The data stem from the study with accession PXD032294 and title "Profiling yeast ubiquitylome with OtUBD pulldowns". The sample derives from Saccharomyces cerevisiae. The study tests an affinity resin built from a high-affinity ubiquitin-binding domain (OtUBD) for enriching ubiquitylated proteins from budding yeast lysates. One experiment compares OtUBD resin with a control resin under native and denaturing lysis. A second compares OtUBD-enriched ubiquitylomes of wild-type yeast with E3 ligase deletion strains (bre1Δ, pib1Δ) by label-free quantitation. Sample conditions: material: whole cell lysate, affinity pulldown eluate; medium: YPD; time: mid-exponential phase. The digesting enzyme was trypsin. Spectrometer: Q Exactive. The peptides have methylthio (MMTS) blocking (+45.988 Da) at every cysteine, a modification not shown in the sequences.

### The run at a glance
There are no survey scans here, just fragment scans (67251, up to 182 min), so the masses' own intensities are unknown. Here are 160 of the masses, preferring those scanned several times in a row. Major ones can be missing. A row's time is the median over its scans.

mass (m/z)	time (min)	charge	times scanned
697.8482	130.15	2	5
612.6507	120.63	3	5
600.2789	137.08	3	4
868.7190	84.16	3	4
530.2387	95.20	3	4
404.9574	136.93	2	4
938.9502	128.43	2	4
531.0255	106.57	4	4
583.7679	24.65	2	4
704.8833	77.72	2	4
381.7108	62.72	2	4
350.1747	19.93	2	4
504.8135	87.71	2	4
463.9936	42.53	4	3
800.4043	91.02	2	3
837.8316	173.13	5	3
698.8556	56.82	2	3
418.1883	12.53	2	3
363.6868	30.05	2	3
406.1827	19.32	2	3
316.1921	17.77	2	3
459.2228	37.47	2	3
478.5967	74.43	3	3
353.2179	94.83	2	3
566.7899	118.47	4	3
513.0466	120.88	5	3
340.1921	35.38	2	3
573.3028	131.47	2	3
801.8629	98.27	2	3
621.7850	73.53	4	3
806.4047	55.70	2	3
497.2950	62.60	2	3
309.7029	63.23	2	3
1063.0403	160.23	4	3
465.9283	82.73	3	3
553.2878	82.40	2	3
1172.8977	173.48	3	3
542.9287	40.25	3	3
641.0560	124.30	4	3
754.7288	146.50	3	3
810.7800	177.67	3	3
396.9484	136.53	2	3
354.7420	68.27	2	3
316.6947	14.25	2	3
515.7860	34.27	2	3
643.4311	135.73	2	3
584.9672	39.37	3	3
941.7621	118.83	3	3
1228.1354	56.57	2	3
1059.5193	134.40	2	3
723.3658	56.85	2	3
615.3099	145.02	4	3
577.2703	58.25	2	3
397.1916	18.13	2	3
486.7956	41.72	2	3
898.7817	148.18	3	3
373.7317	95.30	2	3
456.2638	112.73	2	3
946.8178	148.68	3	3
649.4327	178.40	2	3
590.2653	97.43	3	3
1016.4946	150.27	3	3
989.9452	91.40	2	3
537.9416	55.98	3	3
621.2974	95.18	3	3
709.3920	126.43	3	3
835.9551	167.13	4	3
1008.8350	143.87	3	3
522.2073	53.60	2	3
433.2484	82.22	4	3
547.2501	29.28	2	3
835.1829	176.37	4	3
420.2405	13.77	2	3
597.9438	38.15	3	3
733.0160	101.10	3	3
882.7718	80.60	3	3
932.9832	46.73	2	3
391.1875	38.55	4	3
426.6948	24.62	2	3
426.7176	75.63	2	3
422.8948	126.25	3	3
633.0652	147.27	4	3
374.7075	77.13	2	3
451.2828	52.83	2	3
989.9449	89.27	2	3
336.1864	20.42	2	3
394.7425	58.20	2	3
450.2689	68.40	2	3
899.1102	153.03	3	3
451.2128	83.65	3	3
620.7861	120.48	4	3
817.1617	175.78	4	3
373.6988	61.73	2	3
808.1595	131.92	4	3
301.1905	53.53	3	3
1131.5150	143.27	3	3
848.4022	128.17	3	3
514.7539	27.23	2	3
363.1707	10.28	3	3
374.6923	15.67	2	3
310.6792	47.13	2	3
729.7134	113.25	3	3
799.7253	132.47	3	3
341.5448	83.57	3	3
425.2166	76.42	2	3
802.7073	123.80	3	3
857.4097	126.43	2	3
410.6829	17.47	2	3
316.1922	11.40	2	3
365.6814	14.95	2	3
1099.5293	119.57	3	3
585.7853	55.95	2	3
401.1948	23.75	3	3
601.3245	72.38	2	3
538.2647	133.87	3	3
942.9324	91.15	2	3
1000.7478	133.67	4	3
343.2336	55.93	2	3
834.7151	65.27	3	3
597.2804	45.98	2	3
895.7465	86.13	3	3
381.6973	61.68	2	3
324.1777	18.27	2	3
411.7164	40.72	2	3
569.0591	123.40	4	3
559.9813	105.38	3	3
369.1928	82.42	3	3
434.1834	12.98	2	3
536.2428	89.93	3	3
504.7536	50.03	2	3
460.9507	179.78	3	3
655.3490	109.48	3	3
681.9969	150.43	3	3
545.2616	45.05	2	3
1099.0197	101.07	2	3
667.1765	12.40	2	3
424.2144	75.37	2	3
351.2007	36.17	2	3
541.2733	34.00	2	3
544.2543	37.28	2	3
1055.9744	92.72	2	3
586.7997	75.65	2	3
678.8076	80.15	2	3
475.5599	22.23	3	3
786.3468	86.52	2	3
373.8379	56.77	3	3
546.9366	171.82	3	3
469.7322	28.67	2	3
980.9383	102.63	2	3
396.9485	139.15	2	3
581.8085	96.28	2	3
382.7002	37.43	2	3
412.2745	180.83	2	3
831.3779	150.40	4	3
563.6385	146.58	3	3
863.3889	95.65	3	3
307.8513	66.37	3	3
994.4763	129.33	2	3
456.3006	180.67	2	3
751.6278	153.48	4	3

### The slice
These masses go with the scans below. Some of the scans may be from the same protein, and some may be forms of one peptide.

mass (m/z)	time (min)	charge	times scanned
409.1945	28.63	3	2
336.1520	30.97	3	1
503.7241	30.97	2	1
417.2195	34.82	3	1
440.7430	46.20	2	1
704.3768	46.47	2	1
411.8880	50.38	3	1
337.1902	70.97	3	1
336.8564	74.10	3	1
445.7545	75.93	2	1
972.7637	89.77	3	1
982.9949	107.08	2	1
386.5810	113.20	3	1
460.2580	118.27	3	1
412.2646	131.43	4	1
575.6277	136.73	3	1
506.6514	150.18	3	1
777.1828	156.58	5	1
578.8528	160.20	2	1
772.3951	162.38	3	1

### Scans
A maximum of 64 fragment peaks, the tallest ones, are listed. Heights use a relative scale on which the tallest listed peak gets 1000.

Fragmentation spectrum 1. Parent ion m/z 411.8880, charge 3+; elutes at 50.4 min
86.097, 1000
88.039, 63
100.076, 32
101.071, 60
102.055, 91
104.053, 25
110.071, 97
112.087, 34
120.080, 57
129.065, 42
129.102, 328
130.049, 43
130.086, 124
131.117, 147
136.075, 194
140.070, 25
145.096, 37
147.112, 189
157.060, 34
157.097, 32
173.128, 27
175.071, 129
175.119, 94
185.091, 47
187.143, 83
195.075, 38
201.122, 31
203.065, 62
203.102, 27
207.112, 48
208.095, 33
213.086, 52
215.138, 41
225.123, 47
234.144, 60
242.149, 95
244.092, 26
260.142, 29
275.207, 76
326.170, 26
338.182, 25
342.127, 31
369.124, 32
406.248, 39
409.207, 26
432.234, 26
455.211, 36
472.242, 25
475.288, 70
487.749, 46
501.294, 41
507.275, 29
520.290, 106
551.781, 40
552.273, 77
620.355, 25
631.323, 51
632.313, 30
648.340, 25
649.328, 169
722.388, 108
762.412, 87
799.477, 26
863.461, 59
Fragment ions: {"86.097": "imm. L/I", "101.071": "imm. Q", "102.055": "imm. E", "104.053": "imm. M", "129.102": "y_1-H2O", "130.086": "y_1-NH3", "147.112": "y_1", "187.143": "internal-TL-CO", "215.138": "internal-TL", "225.123": "b_2-NH3", "242.149": "b_2", "244.092": "internal-EN", "260.142": "internal-MK", "275.207": "y_2", "406.248": "y_3", "432.234": "y_7 2+", "455.211": "b_4-NH3", "472.242": "b_4", "487.749": "y_8-H2O 2+", "520.290": "y_4", "551.781": "y_9-H2O 2+", "552.273": "y_9-NH3 2+", "631.323": "y_5-H2O", "649.328": "y_5", "762.412": "y_6", "863.461": "y_7"}
Best hit: LQETLENMKK (prob. 99%)

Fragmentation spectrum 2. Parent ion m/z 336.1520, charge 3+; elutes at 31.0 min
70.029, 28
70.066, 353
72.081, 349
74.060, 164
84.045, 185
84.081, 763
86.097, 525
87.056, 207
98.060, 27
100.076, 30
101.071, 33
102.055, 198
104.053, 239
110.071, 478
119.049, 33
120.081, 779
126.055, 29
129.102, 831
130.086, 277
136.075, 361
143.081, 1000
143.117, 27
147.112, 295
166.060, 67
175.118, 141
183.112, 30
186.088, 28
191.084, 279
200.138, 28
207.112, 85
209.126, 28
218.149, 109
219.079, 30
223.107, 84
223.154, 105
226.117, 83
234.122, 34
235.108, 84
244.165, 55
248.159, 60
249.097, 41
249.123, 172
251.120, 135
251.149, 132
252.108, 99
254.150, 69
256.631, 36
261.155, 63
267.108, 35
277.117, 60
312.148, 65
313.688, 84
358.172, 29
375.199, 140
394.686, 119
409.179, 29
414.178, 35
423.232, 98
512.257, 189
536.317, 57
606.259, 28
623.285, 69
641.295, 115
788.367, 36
Fragment ions: {"74.060": "y_1 2+", "84.045": "imm. E-H2O", "84.081": "imm. K-NH3", "87.056": "imm. N", "102.055": "imm. E", "104.053": "imm. M", "110.071": "imm. H", "120.081": "imm. F", "129.102": "y_1-H2O", "130.086": "y_1-NH3", "147.112": "y_1", "191.084": "a_2", "219.079": "b_2", "256.631": "y_4 2+", "261.155": "y_2", "312.148": "y_5-H2O 2+", "358.172": "y_3-NH3", "375.199": "y_3", "394.686": "y_6 2+", "414.178": "internal-FEH", "512.257": "y_4", "623.285": "y_5-H2O", "641.295": "y_5", "788.367": "y_6"}
Best hit: SMFEHNNK (prob. 99%)

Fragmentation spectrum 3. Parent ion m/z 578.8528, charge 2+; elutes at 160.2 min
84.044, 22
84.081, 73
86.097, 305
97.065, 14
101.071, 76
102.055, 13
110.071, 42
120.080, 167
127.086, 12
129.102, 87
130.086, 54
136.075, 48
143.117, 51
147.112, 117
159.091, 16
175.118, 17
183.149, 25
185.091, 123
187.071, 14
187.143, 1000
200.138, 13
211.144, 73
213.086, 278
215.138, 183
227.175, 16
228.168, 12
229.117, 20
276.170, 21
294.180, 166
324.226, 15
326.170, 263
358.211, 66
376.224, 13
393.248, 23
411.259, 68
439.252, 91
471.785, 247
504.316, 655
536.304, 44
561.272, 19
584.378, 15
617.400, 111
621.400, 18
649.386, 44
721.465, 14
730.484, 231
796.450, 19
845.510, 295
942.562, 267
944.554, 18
Fragment ions: {"84.081": "imm. K-NH3", "86.097": "imm. L/I", "120.080": "imm. F", "129.102": "y_1-H2O", "130.086": "y_1-NH3", "147.112": "y_1", "183.149": "internal-LP-CO", "185.091": "internal-PD-CO", "187.143": "a_2", "211.144": "internal-LP", "213.086": "internal-PD", "215.138": "b_2", "227.175": "internal-LL", "229.117": "internal-DL", "276.170": "y_2-H2O", "294.180": "y_2", "324.226": "internal-LLP", "326.170": "internal-LPD", "358.211": "internal-PLF", "439.252": "internal-LPDL", "471.785": "y_8 2+", "504.316": "y_4", "536.304": "internal-PDLLP", "617.400": "y_5", "649.386": "internal-PDLLPL", "730.484": "y_6", "845.510": "y_7", "942.562": "y_8"}
Best hit: TLPDLLPLFK (prob. 99%)

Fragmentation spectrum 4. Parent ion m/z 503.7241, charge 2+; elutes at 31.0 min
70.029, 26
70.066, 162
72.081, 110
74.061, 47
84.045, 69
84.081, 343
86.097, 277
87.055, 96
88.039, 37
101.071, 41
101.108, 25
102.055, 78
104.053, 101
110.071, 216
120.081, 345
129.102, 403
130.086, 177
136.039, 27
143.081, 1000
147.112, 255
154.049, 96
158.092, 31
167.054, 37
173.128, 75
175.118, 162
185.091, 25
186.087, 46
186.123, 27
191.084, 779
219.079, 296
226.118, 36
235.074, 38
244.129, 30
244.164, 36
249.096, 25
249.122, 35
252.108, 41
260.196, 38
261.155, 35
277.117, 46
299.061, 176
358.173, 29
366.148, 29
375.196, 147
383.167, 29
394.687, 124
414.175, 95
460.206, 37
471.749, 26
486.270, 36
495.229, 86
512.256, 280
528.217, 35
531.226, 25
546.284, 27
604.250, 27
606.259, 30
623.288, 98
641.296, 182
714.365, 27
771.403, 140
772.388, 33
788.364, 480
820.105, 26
The same neutral mass as scan 2, in a different charge state and at about the same time. Shared peaks include scan 2's b_2, y_1, y_2, y_3, y_4, y_5, y_6 and y_6 2+.
Fragment ions: {"84.045": "imm. E-H2O", "84.081": "imm. K-NH3", "87.055": "imm. N", "101.108": "imm. K", "102.055": "imm. E", "104.053": "imm. M", "110.071": "imm. H", "120.081": "imm. F", "129.102": "y_1-H2O", "130.086": "y_1-NH3", "147.112": "y_1", "191.084": "a_2", "219.079": "b_2", "244.129": "y_2-NH3", "249.122": "internal-FE-CO", "252.108": "internal-HN", "261.155": "y_2", "277.117": "internal-FE", "358.173": "y_3-NH3", "366.148": "b_3", "375.196": "y_3", "394.687": "y_6 2+", "414.175": "internal-FEH", "460.206": "y_7 2+", "495.229": "y_4-NH3", "512.256": "y_4", "528.217": "internal-FEHN", "623.288": "y_5-H2O", "641.296": "y_5", "788.364": "y_6"}
Best hit: SMFEHNNK (prob. 99%)

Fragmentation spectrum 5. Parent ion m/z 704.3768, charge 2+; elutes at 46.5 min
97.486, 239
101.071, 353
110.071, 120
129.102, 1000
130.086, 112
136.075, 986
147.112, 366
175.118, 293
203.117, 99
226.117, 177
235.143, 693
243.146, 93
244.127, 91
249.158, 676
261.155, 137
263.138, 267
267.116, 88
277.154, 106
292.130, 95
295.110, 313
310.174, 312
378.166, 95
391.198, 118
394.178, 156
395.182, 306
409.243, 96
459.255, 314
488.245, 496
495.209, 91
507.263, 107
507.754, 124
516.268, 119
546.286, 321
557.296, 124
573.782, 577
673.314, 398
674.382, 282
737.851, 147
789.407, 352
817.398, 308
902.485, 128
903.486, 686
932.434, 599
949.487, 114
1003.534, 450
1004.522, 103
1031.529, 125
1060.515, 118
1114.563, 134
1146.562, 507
Fragment ions: {"101.071": "imm. Q", "129.102": "y_1-H2O", "130.086": "y_1-NH3", "136.075": "imm. Y", "147.112": "y_1", "243.146": "y_2-H2O", "244.127": "y_2-NH3", "249.158": "a_2", "261.155": "y_2", "277.154": "b_2", "459.255": "y_4", "488.245": "b_4-H2O", "546.286": "y_5", "557.296": "y_10-H2O 2+", "674.382": "y_6", "789.407": "y_7", "902.485": "y_8", "949.487": "b_8", "1003.534": "y_9", "1114.563": "y_10-NH3"}
Best hit: LYQTLDKSPTNK (prob. 99%)

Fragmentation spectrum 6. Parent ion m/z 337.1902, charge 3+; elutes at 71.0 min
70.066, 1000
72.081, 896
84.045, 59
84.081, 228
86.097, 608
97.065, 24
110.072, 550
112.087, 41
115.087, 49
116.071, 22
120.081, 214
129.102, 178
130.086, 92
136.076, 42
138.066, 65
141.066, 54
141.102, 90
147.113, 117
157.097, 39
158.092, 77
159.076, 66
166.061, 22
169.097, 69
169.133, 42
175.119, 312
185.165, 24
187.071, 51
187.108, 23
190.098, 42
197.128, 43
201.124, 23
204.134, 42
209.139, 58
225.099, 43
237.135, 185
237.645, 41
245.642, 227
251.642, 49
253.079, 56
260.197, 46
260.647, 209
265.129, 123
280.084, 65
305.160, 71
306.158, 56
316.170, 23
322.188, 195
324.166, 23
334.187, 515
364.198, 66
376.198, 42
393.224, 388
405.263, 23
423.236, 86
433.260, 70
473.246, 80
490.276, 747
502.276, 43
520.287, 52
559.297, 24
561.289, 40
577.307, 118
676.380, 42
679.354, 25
Fragment ions: {"84.045": "imm. E-H2O", "84.081": "imm. K-NH3", "86.097": "imm. L/I", "112.087": "imm. R-NH3", "129.102": "y_1-H2O", "130.086": "y_1-NH3", "136.076": "imm. Y", "147.113": "y_1", "237.135": "b_4-NH3 2+", "245.642": "b_4 2+", "251.642": "y_4-H2O 2+", "260.647": "y_4 2+", "405.263": "a_3", "433.260": "b_3", "473.246": "b_4-NH3", "490.276": "b_4", "502.276": "y_4-H2O", "520.287": "y_4", "559.297": "y_5-H2O", "577.307": "y_5"}
Best hit: YRIGLMEK (prob. 40%)

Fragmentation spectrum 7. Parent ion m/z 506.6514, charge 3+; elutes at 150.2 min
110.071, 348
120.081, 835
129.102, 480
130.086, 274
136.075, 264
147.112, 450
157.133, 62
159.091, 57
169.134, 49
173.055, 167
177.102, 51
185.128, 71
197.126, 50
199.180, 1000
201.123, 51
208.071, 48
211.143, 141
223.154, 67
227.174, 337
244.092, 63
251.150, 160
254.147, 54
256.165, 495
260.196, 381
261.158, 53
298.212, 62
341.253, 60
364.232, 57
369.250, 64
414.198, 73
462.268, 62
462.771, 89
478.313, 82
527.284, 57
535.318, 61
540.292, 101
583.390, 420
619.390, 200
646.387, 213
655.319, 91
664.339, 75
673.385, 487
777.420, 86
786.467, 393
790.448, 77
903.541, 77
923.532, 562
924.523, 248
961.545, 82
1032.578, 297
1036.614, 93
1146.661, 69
Fragment ions: {"110.071": "imm. H", "129.102": "y_1-H2O", "130.086": "y_1-NH3", "147.112": "y_1", "157.133": "internal-LA-CO", "185.128": "internal-LA", "199.180": "a_2", "223.154": "internal-LH-CO", "227.174": "b_2", "251.150": "internal-LH", "256.165": "internal-LAA", "260.196": "y_2", "298.212": "b_3", "341.253": "a_4", "364.232": "internal-LLH", "369.250": "b_4", "414.198": "internal-GNIE", "462.268": "y_8 2+", "646.387": "y_12 2+", "673.385": "y_6", "786.467": "y_7", "923.532": "y_8", "1036.614": "y_9"}
Best hit: ILAALLHIGNIEIK (prob. 99%)

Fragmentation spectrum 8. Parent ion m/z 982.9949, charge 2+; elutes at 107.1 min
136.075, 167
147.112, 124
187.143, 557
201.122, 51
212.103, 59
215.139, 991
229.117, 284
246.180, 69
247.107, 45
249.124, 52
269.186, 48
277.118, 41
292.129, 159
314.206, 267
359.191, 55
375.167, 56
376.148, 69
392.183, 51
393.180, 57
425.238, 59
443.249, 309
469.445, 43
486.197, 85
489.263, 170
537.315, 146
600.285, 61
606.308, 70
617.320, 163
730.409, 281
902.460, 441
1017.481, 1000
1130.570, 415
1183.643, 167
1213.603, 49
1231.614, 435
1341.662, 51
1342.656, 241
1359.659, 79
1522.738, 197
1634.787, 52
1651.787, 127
Fragment ions: {"136.075": "imm. Y", "147.112": "y_1", "187.143": "a_2", "201.122": "internal-VE-CO", "215.139": "b_2", "229.117": "internal-VE", "246.180": "y_2", "292.129": "internal-YQ", "314.206": "b_3", "392.183": "internal-VEY", "425.238": "b_4-H2O", "443.249": "b_4", "489.263": "y_4", "606.308": "b_5", "617.320": "y_5", "730.409": "y_6", "902.460": "y_8", "1017.481": "y_9", "1130.570": "y_10", "1213.603": "y_11-H2O", "1231.614": "y_11", "1341.662": "y_12-H2O", "1342.656": "y_12-NH3", "1359.659": "y_12", "1522.738": "y_13", "1651.787": "y_14"}
Best hit: TLVEYQTLN(+0.98)GDLQNEVK (prob. 99%)

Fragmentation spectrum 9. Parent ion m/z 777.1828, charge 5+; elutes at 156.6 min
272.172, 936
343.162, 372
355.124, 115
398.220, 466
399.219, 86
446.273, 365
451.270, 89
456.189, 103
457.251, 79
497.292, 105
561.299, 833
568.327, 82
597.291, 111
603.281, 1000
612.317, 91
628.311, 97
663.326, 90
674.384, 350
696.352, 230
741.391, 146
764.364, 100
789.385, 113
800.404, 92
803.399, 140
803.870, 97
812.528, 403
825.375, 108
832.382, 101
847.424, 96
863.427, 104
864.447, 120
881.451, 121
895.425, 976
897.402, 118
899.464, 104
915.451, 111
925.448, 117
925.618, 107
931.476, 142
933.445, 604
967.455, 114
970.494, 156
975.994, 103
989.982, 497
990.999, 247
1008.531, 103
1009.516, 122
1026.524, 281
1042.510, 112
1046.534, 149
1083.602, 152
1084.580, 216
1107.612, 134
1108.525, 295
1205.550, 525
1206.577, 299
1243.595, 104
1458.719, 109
Fragment ions: {"398.220": "b_3", "446.273": "y_4", "456.189": "internal-PDWG", "497.292": "b_4", "561.299": "y_5", "597.291": "y_15 3+", "612.317": "b_5", "674.384": "y_6", "696.352": "y_12 2+", "789.385": "y_13 2+", "800.404": "b_7", "881.451": "b_8-H2O", "895.425": "y_15 2+", "899.464": "b_8", "931.476": "y_8", "933.445": "b_16 2+", "970.494": "b_9", "989.982": "b_17 2+", "1008.531": "y_17 2+", "1042.510": "y_9-NH3", "1046.534": "b_18 2+", "1083.602": "b_10"}
Best hit: LFHVDTSVALWTHNDELLPDWGFQQQEIN(+0.98)GNKK at M+1 (prob. 90%)

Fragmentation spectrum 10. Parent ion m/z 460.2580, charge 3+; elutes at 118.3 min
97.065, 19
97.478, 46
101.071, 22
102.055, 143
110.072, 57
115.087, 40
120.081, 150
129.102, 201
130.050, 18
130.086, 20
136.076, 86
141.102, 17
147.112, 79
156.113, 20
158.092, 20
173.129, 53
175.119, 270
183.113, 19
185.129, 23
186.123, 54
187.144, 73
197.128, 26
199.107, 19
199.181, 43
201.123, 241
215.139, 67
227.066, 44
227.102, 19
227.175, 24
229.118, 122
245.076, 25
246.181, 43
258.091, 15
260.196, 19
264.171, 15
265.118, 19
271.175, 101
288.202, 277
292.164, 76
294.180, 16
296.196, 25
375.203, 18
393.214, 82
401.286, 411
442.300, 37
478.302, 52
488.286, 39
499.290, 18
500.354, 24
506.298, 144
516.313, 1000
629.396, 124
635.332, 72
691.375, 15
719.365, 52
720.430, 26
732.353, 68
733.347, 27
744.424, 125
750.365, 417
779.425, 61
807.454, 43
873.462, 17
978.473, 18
Fragment ions: {"102.055": "imm. E", "136.076": "imm. Y", "158.092": "y_1-NH3", "175.119": "y_1", "187.144": "internal-TI-CO", "197.128": "internal-TI-H2O", "199.181": "internal-IL-CO", "201.123": "internal-DI-CO", "215.139": "internal-TI", "227.066": "internal-ED-H2O", "227.175": "internal-IL", "229.118": "internal-DI", "245.076": "internal-ED", "264.171": "a_2", "265.118": "internal-YT", "271.175": "y_2-NH3", "288.202": "y_2", "292.164": "b_2", "375.203": "b_3-H2O", "393.214": "b_3", "401.286": "y_3", "478.302": "a_4", "488.286": "b_4-H2O", "499.290": "y_4-NH3", "506.298": "b_4", "516.313": "y_4", "629.396": "y_5", "635.332": "b_5", "732.353": "b_6-H2O", "744.424": "y_6", "750.365": "b_6", "873.462": "y_7", "978.473": "b_8"}
Best hit: KYTIEDIDILR (prob. 99%)

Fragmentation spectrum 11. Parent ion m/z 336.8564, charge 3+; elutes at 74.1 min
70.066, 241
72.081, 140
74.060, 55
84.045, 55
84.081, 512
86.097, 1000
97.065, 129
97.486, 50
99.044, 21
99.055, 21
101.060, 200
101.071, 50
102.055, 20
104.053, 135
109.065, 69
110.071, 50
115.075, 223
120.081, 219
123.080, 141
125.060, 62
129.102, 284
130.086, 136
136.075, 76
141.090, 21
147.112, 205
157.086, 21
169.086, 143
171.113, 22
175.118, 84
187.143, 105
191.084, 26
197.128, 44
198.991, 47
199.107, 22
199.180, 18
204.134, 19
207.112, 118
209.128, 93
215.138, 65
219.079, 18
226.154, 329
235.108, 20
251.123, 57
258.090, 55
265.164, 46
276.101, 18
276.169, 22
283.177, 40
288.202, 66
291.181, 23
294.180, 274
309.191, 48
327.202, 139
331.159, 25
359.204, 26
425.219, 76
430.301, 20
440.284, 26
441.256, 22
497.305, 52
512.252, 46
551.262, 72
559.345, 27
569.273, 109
Fragment ions: {"70.066": "imm. P", "74.060": "y_1 2+", "84.081": "imm. K-NH3", "86.097": "imm. L/I", "104.053": "imm. M", "120.081": "imm. F", "129.102": "y_1-H2O", "130.086": "y_1-NH3", "147.112": "y_1", "171.113": "internal-LG", "187.143": "internal-TL-CO", "191.084": "internal-SM-CO", "197.128": "internal-TL-H2O", "199.107": "internal-PT", "209.128": "b_2-NH3", "215.138": "internal-TL", "219.079": "internal-SM", "226.154": "b_2", "258.090": "internal-GSM-H2O", "276.101": "internal-GSM", "276.169": "y_2-H2O", "294.180": "y_2", "309.191": "b_3-H2O", "327.202": "b_3", "425.219": "y_3", "440.284": "b_4", "497.305": "b_5", "512.252": "y_4", "551.262": "y_5-H2O", "569.273": "y_5"}
Best hit: KPTLGSMFK (prob. 99%)

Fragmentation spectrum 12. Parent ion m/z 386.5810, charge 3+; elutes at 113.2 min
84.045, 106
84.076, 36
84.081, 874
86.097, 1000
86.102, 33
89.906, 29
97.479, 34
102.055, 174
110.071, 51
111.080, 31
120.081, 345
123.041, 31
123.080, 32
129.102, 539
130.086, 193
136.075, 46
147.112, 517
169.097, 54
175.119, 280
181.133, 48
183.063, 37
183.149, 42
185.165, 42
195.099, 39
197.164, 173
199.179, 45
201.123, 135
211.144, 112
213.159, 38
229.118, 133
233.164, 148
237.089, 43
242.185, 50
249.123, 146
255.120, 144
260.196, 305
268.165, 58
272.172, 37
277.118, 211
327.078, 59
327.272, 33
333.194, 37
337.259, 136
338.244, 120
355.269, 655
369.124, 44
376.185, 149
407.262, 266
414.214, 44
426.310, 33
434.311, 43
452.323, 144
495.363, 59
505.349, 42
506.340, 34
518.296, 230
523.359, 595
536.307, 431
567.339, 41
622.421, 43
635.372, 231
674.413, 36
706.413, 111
Fragment ions: {"84.045": "imm. E-H2O", "84.081": "imm. K-NH3", "86.097": "imm. L/I", "102.055": "imm. E", "120.081": "imm. F", "129.102": "y_1-H2O", "130.086": "y_1-NH3", "147.112": "y_1", "169.097": "internal-PA", "183.149": "internal-LP-CO", "201.123": "internal-VE-CO", "211.144": "internal-LP", "229.118": "internal-VE", "242.185": "b_2", "249.123": "internal-EF-CO", "260.196": "y_2", "268.165": "internal-PAV", "277.118": "internal-EF", "327.272": "a_3", "337.259": "b_3-H2O", "338.244": "b_3-NH3", "355.269": "b_3", "376.185": "internal-VEF", "407.262": "y_3", "434.311": "b_4-H2O", "452.323": "b_4", "495.363": "a_5", "505.349": "b_5-H2O", "506.340": "b_5-NH3", "518.296": "y_4-H2O", "523.359": "b_5", "536.307": "y_4", "622.421": "b_6", "635.372": "y_5", "706.413": "y_6"}
Best hit: KLLPAVEFIK (prob. 99%)

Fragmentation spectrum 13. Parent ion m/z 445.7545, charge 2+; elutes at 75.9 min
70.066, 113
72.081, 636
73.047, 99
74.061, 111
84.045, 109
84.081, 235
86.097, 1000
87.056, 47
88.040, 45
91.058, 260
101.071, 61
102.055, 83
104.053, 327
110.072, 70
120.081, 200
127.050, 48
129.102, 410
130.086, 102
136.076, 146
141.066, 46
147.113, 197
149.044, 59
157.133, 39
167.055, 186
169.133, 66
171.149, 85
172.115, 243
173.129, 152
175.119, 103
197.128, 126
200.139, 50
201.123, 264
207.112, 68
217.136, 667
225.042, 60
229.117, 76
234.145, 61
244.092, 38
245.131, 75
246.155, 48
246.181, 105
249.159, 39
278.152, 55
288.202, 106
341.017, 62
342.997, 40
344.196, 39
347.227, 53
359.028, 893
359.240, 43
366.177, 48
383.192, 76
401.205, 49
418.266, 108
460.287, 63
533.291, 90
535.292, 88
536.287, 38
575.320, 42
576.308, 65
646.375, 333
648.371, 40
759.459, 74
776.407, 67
Fragment ions: {"72.081": "imm. V", "74.061": "imm. T", "84.081": "imm. K-NH3", "86.097": "imm. L/I", "88.040": "imm. D", "104.053": "imm. M", "129.102": "y_1-H2O", "130.086": "y_1-NH3", "147.113": "y_1", "201.123": "y_4-NH3 2+", "217.136": "a_2", "229.117": "internal-LD", "245.131": "b_2", "246.181": "y_2", "347.227": "y_3", "401.205": "internal-LDAT", "418.266": "y_4", "533.291": "y_5", "646.375": "y_6", "759.459": "y_7"}
Best hit: MILDATVK (prob. 99%)

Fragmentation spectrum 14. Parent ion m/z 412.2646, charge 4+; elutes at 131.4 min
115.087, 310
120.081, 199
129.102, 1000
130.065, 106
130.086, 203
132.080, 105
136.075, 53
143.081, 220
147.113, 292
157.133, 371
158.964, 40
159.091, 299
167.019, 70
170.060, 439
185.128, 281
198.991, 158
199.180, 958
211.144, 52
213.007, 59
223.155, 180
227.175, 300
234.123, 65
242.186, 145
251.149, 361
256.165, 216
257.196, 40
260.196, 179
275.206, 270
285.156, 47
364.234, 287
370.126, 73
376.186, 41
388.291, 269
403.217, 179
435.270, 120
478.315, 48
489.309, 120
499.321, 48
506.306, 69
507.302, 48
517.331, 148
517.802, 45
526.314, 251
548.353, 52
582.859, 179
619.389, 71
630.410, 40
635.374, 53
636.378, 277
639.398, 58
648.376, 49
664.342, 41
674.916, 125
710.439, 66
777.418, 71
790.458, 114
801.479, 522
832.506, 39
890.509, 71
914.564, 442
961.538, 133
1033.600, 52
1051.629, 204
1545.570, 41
Against scan 7, the neutral mass is about 128.10 Da heavier. Recurring here: scan 7's b_2 and y_1. Moved by the same mass, divided by the ion's charge: scan 7's y_2 to 388.291 (y_3 here), y_6 to 801.479 (y_7 here), y_7 to 914.564 (y_8 here), y_8 to 1051.629 (y_9 here), y_8 2+ to 526.314 (y_9 2+ here).
Fragment ions: {"129.102": "y_1-H2O", "130.086": "y_1-NH3", "147.113": "y_1", "199.180": "a_2", "227.175": "b_2", "256.165": "internal-LAA", "257.196": "y_2-H2O", "275.206": "y_2", "285.156": "internal-IGN", "364.234": "internal-LLH", "388.291": "y_3", "435.270": "internal-ALLH", "499.321": "y_4-H2O", "517.331": "y_4", "517.802": "y_9-NH3 2+", "526.314": "y_9 2+", "582.859": "y_10 2+", "630.410": "y_5", "639.398": "y_11 2+", "674.916": "y_12 2+", "710.439": "y_13 2+", "801.479": "y_7", "914.564": "y_8", "1033.600": "y_9-H2O", "1051.629": "y_9"}
Best hit: ILAALLHIGNIEIKK (prob. 99%)

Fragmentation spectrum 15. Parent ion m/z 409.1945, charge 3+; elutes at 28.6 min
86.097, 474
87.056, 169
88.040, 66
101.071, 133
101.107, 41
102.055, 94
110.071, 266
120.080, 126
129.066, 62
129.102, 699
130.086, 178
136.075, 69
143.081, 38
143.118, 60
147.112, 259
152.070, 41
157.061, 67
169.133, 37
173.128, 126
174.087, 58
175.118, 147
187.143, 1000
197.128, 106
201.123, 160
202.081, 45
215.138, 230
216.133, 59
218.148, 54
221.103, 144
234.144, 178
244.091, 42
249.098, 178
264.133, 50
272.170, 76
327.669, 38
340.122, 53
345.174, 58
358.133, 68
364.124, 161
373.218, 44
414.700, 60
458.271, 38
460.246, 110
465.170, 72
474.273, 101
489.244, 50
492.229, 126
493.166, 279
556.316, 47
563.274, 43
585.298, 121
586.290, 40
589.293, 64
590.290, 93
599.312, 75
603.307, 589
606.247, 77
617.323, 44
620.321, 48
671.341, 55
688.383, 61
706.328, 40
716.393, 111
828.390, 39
Fragment ions: {"86.097": "imm. L/I", "88.040": "imm. D", "101.071": "imm. Q", "101.107": "imm. K", "102.055": "imm. E", "110.071": "imm. H", "129.102": "y_1-H2O", "130.086": "y_1-NH3", "147.112": "y_1", "216.133": "y_2-H2O", "221.103": "a_2", "234.144": "y_2", "249.098": "b_2", "345.174": "y_3-H2O", "364.124": "b_3", "465.170": "a_4", "489.244": "y_8 2+", "492.229": "y_4", "493.166": "b_4", "606.247": "b_5", "620.321": "y_5"}
Best hit: (-17.03)-QHDELKEESK (prob. 99%)

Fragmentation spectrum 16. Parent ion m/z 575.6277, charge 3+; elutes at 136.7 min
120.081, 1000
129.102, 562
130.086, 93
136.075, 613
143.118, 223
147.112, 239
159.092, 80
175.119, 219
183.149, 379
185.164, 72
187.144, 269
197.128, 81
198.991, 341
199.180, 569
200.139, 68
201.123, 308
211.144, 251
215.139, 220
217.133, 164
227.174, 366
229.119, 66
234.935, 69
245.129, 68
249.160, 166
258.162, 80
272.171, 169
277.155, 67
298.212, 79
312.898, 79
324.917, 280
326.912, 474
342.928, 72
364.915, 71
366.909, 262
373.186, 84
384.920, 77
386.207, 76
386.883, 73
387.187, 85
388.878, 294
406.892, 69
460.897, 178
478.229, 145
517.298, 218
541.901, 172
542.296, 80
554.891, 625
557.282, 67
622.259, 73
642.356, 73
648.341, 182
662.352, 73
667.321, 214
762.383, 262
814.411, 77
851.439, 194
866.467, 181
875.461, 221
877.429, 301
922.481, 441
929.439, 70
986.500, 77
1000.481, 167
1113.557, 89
Fragment ions: {"120.081": "imm. F", "129.102": "y_1-H2O", "130.086": "y_1-NH3", "136.075": "imm. Y", "147.112": "y_1", "249.160": "a_2", "277.155": "b_2", "373.186": "b_3-H2O", "386.207": "y_3-H2O", "387.187": "y_3-NH3", "478.229": "b_4", "517.298": "y_4", "648.341": "y_5", "762.383": "y_6", "875.461": "y_7", "986.500": "y_8-NH3"}
Best hit: IYNSPFQLNMLQEK (prob. 99%)

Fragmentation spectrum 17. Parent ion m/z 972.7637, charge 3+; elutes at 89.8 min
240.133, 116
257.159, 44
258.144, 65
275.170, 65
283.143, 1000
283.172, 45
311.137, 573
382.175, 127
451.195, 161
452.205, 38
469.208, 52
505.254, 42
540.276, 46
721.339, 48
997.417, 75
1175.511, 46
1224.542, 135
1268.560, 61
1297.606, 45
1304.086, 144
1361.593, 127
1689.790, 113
Fragment ions: {"257.159": "y_2-H2O", "258.144": "y_2-NH3", "275.170": "y_2", "283.143": "a_2", "311.137": "b_2", "382.175": "b_3", "451.195": "b_4-H2O", "469.208": "b_4", "505.254": "y_4", "721.339": "y_6", "997.417": "y_8", "1224.542": "y_10", "1297.606": "y_11-CH4SO", "1361.593": "y_11", "1689.790": "y_14"}
Best hit: YFASVEEENSATVQHQVEM(+15.99)SETEQK (prob. 90%)

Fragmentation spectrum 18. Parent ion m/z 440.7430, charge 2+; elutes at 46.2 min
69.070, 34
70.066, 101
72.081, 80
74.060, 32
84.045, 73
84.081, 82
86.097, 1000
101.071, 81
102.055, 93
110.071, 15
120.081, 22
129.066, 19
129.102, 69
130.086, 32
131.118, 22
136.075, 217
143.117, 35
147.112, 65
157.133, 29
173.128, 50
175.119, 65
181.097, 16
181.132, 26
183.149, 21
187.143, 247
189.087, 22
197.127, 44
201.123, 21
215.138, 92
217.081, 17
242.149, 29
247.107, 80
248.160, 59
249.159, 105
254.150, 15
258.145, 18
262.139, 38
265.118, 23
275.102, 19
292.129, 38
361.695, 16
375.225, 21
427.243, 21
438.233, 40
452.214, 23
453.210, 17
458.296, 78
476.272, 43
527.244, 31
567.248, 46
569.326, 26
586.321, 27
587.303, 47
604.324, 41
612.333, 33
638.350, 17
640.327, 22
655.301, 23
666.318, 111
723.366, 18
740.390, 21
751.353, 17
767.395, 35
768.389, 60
Against scan 5, this peptide measures about 527.27 Da lighter. Recurring here: that scan's y_1. Moved by the same mass: that scan's y_7 to 262.139 (y_2 here), y_8 to 375.225 (y_3 here), y_9 to 476.272 (y_4 here).
Fragment ions: {"74.060": "imm. T", "84.045": "imm. Q-NH3", "84.081": "imm. K-NH3", "86.097": "imm. L/I", "101.071": "imm. Q", "129.102": "y_1-H2O", "130.086": "y_1-NH3", "136.075": "imm. Y", "147.112": "y_1", "187.143": "internal-TL-CO", "197.127": "internal-TL-H2O", "215.138": "internal-TL", "249.159": "a_2", "262.139": "y_2", "292.129": "internal-YQ", "375.225": "y_3", "476.272": "y_4", "586.321": "y_5-H2O", "587.303": "y_5-NH3", "604.324": "y_5", "767.395": "y_6"}
Best hit: LYQTLDK (prob. 99%)

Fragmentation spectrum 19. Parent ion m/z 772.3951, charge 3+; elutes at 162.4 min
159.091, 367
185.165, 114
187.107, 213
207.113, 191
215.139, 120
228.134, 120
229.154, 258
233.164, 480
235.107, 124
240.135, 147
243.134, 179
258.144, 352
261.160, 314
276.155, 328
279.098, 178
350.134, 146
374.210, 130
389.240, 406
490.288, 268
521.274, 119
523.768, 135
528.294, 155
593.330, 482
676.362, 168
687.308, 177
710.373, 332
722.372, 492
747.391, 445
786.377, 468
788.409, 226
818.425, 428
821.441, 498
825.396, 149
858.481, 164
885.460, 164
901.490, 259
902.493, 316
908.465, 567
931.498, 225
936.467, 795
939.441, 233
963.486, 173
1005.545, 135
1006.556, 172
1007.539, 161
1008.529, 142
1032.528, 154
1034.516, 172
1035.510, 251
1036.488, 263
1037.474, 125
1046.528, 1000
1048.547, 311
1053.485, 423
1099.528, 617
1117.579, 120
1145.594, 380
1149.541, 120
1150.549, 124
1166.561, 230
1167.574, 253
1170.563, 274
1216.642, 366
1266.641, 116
Fragment ions: {"187.107": "internal-VS", "207.113": "internal-YA-CO", "215.139": "internal-IE-CO", "233.164": "a_2", "235.107": "internal-YA", "243.134": "internal-IE", "258.144": "y_2-H2O", "261.160": "b_2", "276.155": "y_2", "279.098": "internal-YD", "350.134": "internal-AYD", "389.240": "y_3", "523.768": "b_9 2+", "593.330": "y_5", "722.372": "y_6", "747.391": "b_6", "818.425": "b_7", "821.441": "y_7", "931.498": "b_8", "936.467": "y_8", "1046.528": "b_9", "1099.528": "y_9", "1145.594": "b_10", "1170.563": "y_10", "1216.642": "b_11"}
Best hit: FIVSHYALDVAYDVEGFIEK (prob. 99%)

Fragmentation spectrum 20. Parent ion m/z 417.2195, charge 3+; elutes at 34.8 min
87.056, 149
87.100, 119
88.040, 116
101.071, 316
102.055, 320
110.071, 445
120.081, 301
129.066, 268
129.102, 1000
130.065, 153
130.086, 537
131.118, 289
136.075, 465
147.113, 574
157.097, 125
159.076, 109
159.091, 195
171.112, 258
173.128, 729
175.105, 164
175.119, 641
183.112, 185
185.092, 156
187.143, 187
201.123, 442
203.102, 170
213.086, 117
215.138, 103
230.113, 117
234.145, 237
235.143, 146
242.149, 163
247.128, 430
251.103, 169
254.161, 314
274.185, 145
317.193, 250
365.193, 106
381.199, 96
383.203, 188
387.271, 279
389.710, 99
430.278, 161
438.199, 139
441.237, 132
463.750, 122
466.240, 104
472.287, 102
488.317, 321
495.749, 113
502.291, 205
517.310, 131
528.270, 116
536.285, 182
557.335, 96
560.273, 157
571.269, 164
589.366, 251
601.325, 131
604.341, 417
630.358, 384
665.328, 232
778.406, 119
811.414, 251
Compared with scan 1, the neutral mass is about 15.99 Da heavier. Recurring here: that scan's b_2 and y_1. Shifted by that mass: that scan's y_4 to 536.285, y_5 to 665.328, y_6 to 778.406.
Fragment ions: {"87.056": "imm. N", "101.071": "imm. Q", "102.055": "imm. E", "129.102": "y_1-H2O", "130.086": "y_1-NH3", "147.113": "y_1", "242.149": "b_2", "381.199": "y_6-NH3 2+", "389.710": "y_6 2+", "472.287": "y_4-CH4SO", "495.749": "y_8-H2O 2+", "536.285": "y_4", "560.273": "y_9-NH3 2+", "601.325": "y_5-CH4SO", "665.328": "y_5", "778.406": "y_6"}
Best hit: LQETLENM(+15.99)KK (prob. 90%)

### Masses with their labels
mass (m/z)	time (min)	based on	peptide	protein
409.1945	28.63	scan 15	(-17.03)-QHDELKEESK	MYO2
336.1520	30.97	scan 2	SMFEHNNK	PMT4
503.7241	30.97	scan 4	SMFEHNNK	PMT4
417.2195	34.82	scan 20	LQETLENM(+15.99)KK	MYO2
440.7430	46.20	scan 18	LYQTLDK	MYO2
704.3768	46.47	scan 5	LYQTLDKSPTNK	MYO2
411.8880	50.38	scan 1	LQETLENMKK	MYO2
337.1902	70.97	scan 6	YRIGLMEK (only a guess)	SFH5, if the peptide is right
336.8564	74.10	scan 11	KPTLGSMFK	MYO2 (or a close relative)
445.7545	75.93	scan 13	MILDATVK	MYO2
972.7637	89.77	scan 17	YFASVEEENSATVQHQVEM(+15.99)SETEQK	MYO2
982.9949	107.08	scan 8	TLVEYQTLN(+0.98)GDLQNEVK	MYO2
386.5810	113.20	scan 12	KLLPAVEFIK	RSC9
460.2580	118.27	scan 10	KYTIEDIDILR	MYO2
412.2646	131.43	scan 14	ILAALLHIGNIEIKK	MYO2
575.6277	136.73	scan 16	IYNSPFQLNMLQEK	EMP70
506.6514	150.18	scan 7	ILAALLHIGNIEIK	MYO2
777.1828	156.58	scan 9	LFHVDTSVALWTHNDELLPDWGFQQQEIN(+0.98)GNKK at M+1	PMT4
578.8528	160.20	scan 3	TLPDLLPLFK	RSC9
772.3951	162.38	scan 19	FIVSHYALDVAYDVEGFIEK	MYO2

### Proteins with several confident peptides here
- Scans 1, 5, 7, 8, 10, 11, 13, 14, 15, 17, 18, 19 and 20: 12 peptides of Myosin-2 (MYO2, P19524). These scans cover residues 180-204, 337-351, 538-549, 561-580, 640-648, 747-754, 981-990, 1034-1043, 1055-1071 and 1450-1460 of its 1574 residues. 1 of the peptides could also come from a close relative.
- Scans 2, 4 and 9: 2 peptides of Dolichyl-phosphate-mannose--protein mannosyltransferase 4 (PMT4, P46971). These scans cover residues 476-508 and 551-558 of its 762 residues.
- Scans 3 and 12: 2 peptides of Chromatin structure-remodeling complex subunit RSC9 (RSC9, Q03124). These scans cover residues 119-128 and 434-443 of its 581 residues.